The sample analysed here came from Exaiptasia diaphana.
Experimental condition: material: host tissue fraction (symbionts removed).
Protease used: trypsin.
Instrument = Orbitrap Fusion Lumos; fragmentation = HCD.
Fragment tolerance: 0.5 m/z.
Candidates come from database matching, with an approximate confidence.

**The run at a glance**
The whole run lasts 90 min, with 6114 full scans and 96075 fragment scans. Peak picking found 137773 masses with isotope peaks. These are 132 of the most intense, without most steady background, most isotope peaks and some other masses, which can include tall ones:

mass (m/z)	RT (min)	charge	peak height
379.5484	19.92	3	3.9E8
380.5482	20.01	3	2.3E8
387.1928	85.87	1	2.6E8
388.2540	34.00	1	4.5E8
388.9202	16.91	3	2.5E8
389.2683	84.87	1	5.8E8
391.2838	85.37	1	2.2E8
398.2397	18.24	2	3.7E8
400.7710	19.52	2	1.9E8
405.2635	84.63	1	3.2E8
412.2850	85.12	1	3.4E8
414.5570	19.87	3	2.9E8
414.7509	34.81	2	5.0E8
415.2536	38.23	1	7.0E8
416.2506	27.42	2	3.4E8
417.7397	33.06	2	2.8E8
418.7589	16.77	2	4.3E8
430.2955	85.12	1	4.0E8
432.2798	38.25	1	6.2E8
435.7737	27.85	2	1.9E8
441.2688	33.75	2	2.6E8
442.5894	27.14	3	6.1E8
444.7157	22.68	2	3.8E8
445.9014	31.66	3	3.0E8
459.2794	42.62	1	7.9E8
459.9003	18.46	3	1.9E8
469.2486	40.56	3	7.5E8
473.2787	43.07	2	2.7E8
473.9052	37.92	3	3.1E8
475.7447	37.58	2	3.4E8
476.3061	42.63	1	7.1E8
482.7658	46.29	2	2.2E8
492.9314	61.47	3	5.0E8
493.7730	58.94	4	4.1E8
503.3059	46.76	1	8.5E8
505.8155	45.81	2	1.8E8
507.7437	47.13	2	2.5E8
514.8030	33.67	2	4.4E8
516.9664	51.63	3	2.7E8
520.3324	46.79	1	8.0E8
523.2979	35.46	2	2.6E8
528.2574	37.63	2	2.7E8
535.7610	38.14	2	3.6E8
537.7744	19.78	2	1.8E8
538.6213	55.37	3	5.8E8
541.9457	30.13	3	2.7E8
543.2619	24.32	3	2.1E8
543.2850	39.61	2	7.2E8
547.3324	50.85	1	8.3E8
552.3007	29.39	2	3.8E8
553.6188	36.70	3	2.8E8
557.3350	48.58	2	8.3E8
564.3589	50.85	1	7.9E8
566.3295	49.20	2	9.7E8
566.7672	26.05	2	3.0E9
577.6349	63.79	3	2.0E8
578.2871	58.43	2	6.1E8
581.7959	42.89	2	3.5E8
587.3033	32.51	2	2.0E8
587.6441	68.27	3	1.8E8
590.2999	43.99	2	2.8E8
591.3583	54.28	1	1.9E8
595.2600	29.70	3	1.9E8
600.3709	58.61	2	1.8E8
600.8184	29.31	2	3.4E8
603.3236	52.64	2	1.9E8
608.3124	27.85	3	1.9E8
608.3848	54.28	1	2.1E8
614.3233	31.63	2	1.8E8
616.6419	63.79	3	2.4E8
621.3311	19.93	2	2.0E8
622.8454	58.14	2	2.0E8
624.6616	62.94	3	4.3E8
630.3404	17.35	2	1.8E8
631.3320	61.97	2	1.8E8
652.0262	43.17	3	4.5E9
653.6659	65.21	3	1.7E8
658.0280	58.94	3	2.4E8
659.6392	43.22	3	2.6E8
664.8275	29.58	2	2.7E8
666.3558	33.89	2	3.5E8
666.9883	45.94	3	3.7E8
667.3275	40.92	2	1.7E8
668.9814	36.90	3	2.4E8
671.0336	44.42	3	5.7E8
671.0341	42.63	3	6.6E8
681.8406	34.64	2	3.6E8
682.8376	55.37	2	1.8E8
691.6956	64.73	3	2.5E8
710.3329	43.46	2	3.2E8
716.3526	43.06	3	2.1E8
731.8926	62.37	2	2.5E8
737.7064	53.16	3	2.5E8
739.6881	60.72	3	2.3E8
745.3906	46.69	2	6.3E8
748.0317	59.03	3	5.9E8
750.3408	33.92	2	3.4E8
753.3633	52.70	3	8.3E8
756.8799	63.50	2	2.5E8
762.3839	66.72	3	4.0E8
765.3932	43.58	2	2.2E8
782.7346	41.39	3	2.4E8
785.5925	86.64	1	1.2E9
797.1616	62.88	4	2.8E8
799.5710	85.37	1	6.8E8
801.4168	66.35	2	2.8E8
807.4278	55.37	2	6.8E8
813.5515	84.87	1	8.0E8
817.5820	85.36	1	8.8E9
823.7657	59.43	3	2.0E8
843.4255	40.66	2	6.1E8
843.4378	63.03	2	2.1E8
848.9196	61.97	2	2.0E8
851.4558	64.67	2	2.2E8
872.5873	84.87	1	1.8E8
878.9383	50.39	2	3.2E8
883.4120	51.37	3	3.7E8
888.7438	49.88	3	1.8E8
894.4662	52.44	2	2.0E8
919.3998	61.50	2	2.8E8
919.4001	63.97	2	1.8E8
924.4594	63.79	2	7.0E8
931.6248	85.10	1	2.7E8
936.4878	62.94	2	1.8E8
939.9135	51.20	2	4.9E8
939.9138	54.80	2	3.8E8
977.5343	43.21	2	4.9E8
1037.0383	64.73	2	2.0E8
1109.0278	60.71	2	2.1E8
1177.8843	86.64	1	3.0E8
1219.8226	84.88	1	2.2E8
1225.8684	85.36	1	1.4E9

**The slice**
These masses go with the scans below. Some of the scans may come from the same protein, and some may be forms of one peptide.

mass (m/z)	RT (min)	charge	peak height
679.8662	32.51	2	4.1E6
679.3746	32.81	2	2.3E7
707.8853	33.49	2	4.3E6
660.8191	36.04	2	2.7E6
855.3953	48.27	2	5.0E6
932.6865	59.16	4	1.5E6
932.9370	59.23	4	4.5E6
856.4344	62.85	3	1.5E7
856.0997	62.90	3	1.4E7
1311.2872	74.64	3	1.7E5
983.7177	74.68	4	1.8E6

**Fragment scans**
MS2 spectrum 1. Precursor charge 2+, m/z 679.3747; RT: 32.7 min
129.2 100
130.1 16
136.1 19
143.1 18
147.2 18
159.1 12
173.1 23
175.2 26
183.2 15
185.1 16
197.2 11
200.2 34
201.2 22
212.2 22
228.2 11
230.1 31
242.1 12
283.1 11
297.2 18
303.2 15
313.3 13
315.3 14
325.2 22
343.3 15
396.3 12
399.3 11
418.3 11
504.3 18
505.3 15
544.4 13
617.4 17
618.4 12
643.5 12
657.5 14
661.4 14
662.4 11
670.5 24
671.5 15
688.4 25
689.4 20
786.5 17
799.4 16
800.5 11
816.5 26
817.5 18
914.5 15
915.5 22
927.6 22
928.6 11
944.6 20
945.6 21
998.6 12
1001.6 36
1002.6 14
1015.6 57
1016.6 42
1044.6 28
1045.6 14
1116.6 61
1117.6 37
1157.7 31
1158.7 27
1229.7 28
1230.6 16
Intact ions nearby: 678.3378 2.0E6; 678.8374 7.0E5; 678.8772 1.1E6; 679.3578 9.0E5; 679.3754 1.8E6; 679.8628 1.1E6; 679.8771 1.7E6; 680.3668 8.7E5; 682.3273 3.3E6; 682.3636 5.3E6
Call: AASIAQQALSNGVK (99%)
From: Aconitate hydratase, mitochondrial (A0A913X5C2)
Marked peaks:
129.2 y1-H2O
143.1 b2
147.2 y1
212.2 b3-H2O
228.2 y2-H2O
230.1 b3
303.2 y3
315.3 a4
325.2 b4-H2O
343.3 b4
396.3 b5-H2O
399.3 y4-H2O
504.3 y5
617.4 y6
688.4 y7
799.4 y8-NH3
816.5 y8
927.6 y9-NH3
928.6 y9-NH3 isotope
944.6 y9
998.6 y10-NH3
1015.6 y10
1016.6 y10 isotope

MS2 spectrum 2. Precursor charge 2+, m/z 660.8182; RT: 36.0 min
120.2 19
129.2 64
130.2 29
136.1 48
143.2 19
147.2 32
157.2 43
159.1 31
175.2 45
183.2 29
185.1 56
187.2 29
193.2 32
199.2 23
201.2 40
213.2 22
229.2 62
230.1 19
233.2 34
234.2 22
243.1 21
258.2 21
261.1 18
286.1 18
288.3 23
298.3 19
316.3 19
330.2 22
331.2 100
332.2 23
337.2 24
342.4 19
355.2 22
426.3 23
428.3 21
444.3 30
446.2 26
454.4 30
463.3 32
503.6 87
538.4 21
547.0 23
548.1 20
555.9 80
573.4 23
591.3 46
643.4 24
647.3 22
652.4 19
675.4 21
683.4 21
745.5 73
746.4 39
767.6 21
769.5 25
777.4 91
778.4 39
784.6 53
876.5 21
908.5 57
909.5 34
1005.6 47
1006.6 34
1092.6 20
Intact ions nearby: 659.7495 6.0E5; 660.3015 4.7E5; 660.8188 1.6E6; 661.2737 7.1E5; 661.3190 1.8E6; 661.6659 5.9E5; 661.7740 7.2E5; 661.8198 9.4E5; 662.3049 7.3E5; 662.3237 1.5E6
Call: LDSPYGDELPSK (99%)
From: Aconitate hydratase, mitochondrial (A0A913X5C2)
Marked peaks:
129.2 y1-H2O
136.1 imm. Y
147.2 y1
201.2 a2
229.2 b2
234.2 y2
288.3 a3
298.3 b3-H2O
316.3 b3
331.2 y3
426.3 y4-H2O
444.3 y4
503.6 y9++
547.0 y10++
573.4 y5
745.5 y7
746.4 y7 isotope
908.5 y8
909.5 y8 isotope
1005.6 y9
1006.6 y9 isotope
1092.6 y10

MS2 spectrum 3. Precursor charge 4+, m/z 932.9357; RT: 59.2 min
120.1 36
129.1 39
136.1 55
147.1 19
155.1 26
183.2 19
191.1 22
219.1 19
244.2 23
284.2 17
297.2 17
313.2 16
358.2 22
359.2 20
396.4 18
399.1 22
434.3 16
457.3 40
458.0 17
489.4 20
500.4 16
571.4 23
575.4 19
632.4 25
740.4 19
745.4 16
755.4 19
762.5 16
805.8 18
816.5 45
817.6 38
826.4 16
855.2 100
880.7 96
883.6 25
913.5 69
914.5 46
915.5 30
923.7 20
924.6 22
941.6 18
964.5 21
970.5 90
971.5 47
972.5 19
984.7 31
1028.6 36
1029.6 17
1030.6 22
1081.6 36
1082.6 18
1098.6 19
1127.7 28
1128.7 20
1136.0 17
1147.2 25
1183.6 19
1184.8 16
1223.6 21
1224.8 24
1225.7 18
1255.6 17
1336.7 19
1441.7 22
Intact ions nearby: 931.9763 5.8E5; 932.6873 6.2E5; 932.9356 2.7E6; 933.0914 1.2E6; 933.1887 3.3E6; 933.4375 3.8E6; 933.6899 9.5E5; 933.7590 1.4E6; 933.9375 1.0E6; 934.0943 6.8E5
Call: AFKLDSPYGDELPSKGFDPGEDTYQGPPDDAASLK picked at isotope +1 (90%)
From: Aconitate hydratase, mitochondrial (A0A913X5C2)
Marked peaks:
120.1 imm. F
129.1 y1-H2O
136.1 imm. Y
147.1 y1
191.1 a2
219.1 b2
457.3 y9++
489.4 y5
575.4 b5
816.5 y8
880.7 y17++
913.5 y9
914.5 y9 isotope
970.5 y10
971.5 y10 isotope
984.7 b18++
1081.6 y11-NH3
1082.6 y11-NH3 isotope
1098.6 y11
1183.6 b22++
1223.6 b11
1336.7 b12

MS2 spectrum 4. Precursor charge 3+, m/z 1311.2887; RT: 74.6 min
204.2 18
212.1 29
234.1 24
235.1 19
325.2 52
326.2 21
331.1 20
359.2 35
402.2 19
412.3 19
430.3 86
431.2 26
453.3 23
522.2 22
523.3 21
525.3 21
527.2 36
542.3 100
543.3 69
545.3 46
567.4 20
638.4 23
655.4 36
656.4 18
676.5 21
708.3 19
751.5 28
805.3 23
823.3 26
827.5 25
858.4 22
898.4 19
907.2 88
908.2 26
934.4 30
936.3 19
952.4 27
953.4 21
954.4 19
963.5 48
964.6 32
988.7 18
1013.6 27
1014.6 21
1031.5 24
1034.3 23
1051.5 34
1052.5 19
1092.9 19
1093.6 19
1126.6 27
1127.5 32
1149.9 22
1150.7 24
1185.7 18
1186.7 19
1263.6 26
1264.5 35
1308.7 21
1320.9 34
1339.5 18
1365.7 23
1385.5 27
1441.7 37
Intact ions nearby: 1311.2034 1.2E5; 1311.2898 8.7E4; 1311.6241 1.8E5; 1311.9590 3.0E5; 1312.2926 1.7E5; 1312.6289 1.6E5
Call: ADDGADYDEVIEINLDELEPHVNGPFTPDLAHPVSK (99%)
From: Aconitate hydratase, mitochondrial (A0A913X5C2)
Marked peaks:
234.1 y2
331.1 a4
359.2 b4
430.3 y4
431.2 y4 isotope
527.2 b6-H2O
545.3 b6
567.4 y5
638.4 y6
708.3 b7
751.5 y7
805.3 b8-H2O
823.3 b8
907.2 y17++
934.4 b9-H2O
952.4 b9
953.4 b9 isotope
963.5 y9
964.6 y9 isotope
1051.5 b10
1052.5 b10 isotope
1092.9 y20++
1263.6 y23++
1308.7 y12
1365.7 y13
1441.7 y26++

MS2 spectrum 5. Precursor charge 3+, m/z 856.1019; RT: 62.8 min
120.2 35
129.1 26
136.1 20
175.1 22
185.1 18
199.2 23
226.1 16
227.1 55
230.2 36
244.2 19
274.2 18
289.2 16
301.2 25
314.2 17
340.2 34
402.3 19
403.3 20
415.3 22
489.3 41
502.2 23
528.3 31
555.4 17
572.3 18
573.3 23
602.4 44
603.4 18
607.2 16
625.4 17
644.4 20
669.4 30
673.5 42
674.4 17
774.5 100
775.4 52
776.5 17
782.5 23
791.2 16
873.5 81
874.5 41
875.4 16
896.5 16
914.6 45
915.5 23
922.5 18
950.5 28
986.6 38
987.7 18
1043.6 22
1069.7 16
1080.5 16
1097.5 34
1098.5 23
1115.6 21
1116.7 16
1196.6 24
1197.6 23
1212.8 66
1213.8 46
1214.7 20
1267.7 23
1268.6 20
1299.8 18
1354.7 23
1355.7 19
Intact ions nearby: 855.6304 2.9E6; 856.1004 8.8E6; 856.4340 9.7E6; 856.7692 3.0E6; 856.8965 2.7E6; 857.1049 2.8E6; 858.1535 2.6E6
Call: NDANPETHAFVASPEIVTALSIGGR (99%)
From: Aconitate hydratase, mitochondrial (A0A913X5C2)
Marked peaks:
120.2 imm. F
175.1 y1
230.2 b2
289.2 y3
301.2 b3
402.3 y4
415.3 b4
489.3 y5
602.4 y6
603.4 y6 isotope
607.2 y12++
625.4 b12-H2O++
673.5 y7
674.4 y7 isotope
774.5 y8
775.4 y8 isotope
791.2 b15++
873.5 y9
874.5 y9 isotope
922.5 a9
950.5 b9
986.6 y10
987.7 y10 isotope
1080.5 b10-NH3
1097.5 b10
1098.5 b10 isotope
1115.6 y11
1116.7 y11 isotope
1196.6 b11
1212.8 y12
1213.8 y12 isotope
1267.7 b12
1268.6 b12 isotope
1299.8 y13
1354.7 b13
1355.7 b13 isotope

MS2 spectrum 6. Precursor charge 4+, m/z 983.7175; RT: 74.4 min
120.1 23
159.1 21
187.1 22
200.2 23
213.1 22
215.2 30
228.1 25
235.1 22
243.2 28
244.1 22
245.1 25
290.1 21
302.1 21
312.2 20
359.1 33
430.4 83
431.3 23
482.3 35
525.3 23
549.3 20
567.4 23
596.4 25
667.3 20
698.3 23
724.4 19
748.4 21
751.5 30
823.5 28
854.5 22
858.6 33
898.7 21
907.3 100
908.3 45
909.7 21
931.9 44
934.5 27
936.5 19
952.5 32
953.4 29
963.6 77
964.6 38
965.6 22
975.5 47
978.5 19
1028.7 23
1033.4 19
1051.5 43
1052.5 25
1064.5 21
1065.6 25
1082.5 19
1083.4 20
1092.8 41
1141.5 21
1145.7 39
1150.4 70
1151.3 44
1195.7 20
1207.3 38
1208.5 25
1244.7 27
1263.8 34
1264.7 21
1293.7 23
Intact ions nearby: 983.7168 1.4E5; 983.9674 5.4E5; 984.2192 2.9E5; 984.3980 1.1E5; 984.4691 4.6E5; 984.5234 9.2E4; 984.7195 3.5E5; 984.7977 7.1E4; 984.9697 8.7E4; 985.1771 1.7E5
Same neutral mass as scan 4, at another charge and at about the same time. Recurring here: scan 4's b10, y4, y5, y7, y9, y17++, y20++ and y23++.
Call: ADDGADYDEVIEINLDELEPHVNGPFTPDLAHPVSK (99%)
From: Aconitate hydratase, mitochondrial (A0A913X5C2)
Marked peaks:
120.1 imm. F
159.1 a2
187.1 b2
302.1 b3
359.1 b4
430.4 y4
431.3 y4 isotope
482.3 y9++
567.4 y5
751.5 y7
823.5 b8
858.6 y16++
907.3 y17++
934.5 b9-H2O
952.5 b9
963.6 y9
964.6 y9 isotope
1033.4 b10-H2O
1051.5 b10
1052.5 b10 isotope
1064.5 y10
1092.8 y20++
1150.4 y21++
1263.8 y23++
1293.7 b12

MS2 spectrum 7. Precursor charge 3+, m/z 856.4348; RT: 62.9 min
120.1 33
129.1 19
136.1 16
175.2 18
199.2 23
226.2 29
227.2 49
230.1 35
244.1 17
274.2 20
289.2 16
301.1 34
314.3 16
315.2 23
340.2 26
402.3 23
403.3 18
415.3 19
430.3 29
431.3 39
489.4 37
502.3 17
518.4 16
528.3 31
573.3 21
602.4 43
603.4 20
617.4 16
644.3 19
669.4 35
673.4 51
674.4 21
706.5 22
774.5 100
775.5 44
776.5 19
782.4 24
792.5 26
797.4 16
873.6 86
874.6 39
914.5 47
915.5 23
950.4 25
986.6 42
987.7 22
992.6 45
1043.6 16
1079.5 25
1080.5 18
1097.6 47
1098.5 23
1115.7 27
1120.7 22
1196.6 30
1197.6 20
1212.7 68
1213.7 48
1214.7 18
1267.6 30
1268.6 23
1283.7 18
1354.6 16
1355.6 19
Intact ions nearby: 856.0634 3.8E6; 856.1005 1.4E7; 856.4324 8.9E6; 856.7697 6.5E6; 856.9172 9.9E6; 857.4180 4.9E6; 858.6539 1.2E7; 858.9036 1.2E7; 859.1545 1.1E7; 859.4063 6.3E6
Call: NDANPETHAFVASPEIVTALSIGGR picked at isotope +1 (99%)
From: Aconitate hydratase, mitochondrial (A0A913X5C2)
Marked peaks:
120.1 imm. F
175.2 y1
230.1 b2
289.2 y3
301.1 b3
402.3 y4
415.3 b4
489.4 y5
602.4 y6
603.4 y6 isotope
673.4 y7
674.4 y7 isotope
774.5 y8
775.5 y8 isotope
873.6 y9
874.6 y9 isotope
950.4 b9
986.6 y10
987.7 y10 isotope
1079.5 b10-H2O
1080.5 b10-H2O isotope
1097.6 b10
1098.5 b10 isotope
1115.7 y11
1196.6 b24++ or b11
1212.7 y12
1213.7 y12 isotope
1267.6 b12
1268.6 b12 isotope
1354.6 b13

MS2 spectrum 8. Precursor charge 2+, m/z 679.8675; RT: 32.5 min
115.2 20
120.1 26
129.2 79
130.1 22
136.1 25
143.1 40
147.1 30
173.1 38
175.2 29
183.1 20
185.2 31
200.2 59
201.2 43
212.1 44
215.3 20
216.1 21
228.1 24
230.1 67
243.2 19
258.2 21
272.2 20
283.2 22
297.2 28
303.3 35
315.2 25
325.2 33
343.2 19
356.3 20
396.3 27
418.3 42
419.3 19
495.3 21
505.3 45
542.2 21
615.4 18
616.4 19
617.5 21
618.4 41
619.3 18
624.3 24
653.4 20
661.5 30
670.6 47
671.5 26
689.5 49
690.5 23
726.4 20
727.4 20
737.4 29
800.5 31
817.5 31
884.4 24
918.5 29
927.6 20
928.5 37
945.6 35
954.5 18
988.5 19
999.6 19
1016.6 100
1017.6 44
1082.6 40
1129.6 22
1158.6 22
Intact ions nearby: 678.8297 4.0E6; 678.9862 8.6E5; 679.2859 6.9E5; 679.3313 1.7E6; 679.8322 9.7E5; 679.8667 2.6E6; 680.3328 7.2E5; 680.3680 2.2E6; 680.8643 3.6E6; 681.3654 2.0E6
Compared with scan 1, the neutral mass is about 0.99 Da heavier. The peaks in common include scan 1's b2, b3, b4, y1 and y3.
Call: AASIAQQALSN(+0.98)GVK (98%)
From: Aconitate hydratase, mitochondrial (A0A913X5C2)
Marked peaks:
115.2 a2
129.2 y1-H2O
143.1 b2
147.1 y1
212.1 b3-H2O
230.1 b3
303.3 y3
315.2 a4
325.2 b4-H2O
343.2 b4
396.3 b5-H2O
418.3 y4
505.3 y5
618.4 y6
619.3 y6 isotope
653.4 b7-NH3
689.5 y7
690.5 y7 isotope
817.5 y8
945.6 y9
1016.6 y10
1017.6 y10 isotope
1129.6 y11

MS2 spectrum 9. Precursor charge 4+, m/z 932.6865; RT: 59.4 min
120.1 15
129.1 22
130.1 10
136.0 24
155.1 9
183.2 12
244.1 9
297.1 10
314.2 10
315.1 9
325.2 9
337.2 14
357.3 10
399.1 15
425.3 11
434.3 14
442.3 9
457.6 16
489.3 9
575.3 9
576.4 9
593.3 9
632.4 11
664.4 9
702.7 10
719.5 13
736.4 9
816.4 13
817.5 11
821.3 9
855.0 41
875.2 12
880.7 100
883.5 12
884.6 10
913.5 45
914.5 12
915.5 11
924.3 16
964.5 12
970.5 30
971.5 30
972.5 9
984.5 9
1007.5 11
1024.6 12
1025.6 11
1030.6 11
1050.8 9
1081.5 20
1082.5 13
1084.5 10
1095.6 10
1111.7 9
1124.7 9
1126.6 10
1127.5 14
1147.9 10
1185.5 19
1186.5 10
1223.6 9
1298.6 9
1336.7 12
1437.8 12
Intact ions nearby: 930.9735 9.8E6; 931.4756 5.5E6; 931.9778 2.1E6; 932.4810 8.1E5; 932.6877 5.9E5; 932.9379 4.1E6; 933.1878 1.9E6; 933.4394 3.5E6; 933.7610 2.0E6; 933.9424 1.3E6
Call: AFKLDSPYGDELPSKGFDPGEDTYQGPPDDAASLK (90%)
From: Aconitate hydratase, mitochondrial (A0A913X5C2)
Marked peaks:
120.1 imm. F
129.1 y1-H2O
136.0 imm. Y
442.3 b4-H2O
489.3 y5
575.3 b5
719.5 y7
816.4 y8
880.7 y17++
913.5 y9
914.5 y9 isotope
970.5 y10
984.5 b18++
1081.5 y11-NH3
1082.5 y11-NH3 isotope
1223.6 b11
1336.7 b12

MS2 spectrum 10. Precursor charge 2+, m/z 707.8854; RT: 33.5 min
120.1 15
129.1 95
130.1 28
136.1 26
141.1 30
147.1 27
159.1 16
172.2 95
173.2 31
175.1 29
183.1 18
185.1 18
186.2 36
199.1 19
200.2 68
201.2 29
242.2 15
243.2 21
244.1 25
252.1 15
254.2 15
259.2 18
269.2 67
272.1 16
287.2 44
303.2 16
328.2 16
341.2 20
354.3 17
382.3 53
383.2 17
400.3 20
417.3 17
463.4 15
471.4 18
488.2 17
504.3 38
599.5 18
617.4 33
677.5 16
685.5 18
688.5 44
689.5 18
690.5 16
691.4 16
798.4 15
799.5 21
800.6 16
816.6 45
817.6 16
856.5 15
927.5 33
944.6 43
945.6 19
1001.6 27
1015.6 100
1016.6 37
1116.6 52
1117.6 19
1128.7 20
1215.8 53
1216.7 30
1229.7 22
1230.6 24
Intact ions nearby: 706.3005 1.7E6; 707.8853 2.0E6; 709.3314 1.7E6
Against scan 1, the neutral mass is about 57.02 Da heavier. Recurring here: that scan's y1, y3, y5, y6, y7, y8, y9 and y10. Shifted by that mass: that scan's b2 to 200.2, b3 to 287.2, b4 to 400.3.
Call: (+57.02)-AASIAQQALSNGVK (70%)
From: Aconitate hydratase, mitochondrial (A0A913X5C2), if the peptide is right
Marked peaks:
129.1 b1
147.1 y1
172.2 a2
200.2 b2
259.2 a3
269.2 b3-H2O
287.2 b3
303.2 y3
382.3 b4-H2O
383.2 b4-H2O isotope
400.3 b4
417.3 y4
471.4 b5
504.3 y5
617.4 y6
688.5 y7
689.5 y7 isotope
798.4 b8
799.5 y8-NH3
816.6 y8
817.6 y8 isotope
944.6 y9
945.6 y9 isotope
1015.6 y10
1016.6 y10 isotope
1128.7 y11
1215.8 y12
1216.7 y12 isotope

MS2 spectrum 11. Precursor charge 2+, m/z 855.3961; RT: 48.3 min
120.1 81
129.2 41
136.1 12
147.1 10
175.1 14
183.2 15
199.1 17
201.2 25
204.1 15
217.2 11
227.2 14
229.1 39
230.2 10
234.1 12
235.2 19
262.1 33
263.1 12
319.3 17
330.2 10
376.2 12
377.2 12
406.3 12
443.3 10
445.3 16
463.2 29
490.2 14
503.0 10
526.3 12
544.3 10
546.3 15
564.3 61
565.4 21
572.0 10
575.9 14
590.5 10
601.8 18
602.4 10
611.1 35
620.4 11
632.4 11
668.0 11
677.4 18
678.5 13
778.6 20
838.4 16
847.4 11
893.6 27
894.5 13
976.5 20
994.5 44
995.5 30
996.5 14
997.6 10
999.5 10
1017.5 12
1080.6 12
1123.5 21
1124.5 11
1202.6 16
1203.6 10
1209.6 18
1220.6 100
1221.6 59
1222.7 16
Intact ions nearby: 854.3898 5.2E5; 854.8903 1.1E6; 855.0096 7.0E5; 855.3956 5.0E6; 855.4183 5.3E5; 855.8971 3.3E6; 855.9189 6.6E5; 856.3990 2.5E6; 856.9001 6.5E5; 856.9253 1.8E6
Call: LDFNPETDTITGSDGK (99%)
From: Aconitate hydratase, mitochondrial (A0A913X5C2)
Marked peaks:
120.1 imm. F
129.2 y1-H2O
147.1 y1
201.2 a2
204.1 y2
229.1 b2
319.3 y3
376.2 b3
406.3 y4
463.2 y5
490.2 b4
546.3 y6-H2O
564.3 y6
565.4 y6 isotope
611.1 y12++
668.0 y13++
677.4 y7
778.6 y8
893.6 y9
894.5 y9 isotope
976.5 y10-H2O
994.5 y10
995.5 y10 isotope
1123.5 y11
1124.5 y11 isotope
1202.6 y12-H2O
1220.6 y12
1221.6 y12 isotope

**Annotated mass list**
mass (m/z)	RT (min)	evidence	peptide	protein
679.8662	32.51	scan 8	AASIAQQALSN(+0.98)GVK	Aconitate hydratase, mitochondrial (A0A913X5C2)
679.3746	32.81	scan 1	AASIAQQALSNGVK	Aconitate hydratase, mitochondrial (A0A913X5C2)
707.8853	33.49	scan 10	(+57.02)-AASIAQQALSNGVK (uncertain)	Aconitate hydratase, mitochondrial (A0A913X5C2), if the peptide is right
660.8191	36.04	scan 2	LDSPYGDELPSK	Aconitate hydratase, mitochondrial (A0A913X5C2)
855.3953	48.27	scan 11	LDFNPETDTITGSDGK	Aconitate hydratase, mitochondrial (A0A913X5C2)
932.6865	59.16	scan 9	AFKLDSPYGDELPSKGFDPGEDTYQGPPDDAASLK	Aconitate hydratase, mitochondrial (A0A913X5C2)
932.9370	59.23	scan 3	AFKLDSPYGDELPSKGFDPGEDTYQGPPDDAASLK picked at isotope +1	Aconitate hydratase, mitochondrial (A0A913X5C2)
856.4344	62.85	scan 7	NDANPETHAFVASPEIVTALSIGGR picked at isotope +1	Aconitate hydratase, mitochondrial (A0A913X5C2)
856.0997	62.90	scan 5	NDANPETHAFVASPEIVTALSIGGR	Aconitate hydratase, mitochondrial (A0A913X5C2)
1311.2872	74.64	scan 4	ADDGADYDEVIEINLDELEPHVNGPFTPDLAHPVSK	Aconitate hydratase, mitochondrial (A0A913X5C2)
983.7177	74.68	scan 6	ADDGADYDEVIEINLDELEPHVNGPFTPDLAHPVSK	Aconitate hydratase, mitochondrial (A0A913X5C2)

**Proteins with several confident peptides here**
- Scans 1, 2, 3, 4, 5, 6, 7, 8, 9 and 11: 6 peptides of Aconitate hydratase, mitochondrial (A0A913X5C2). These scans cover residues 328-363, 396-409 and 480-555 of its 778 residues. Scan 10 may belong here too.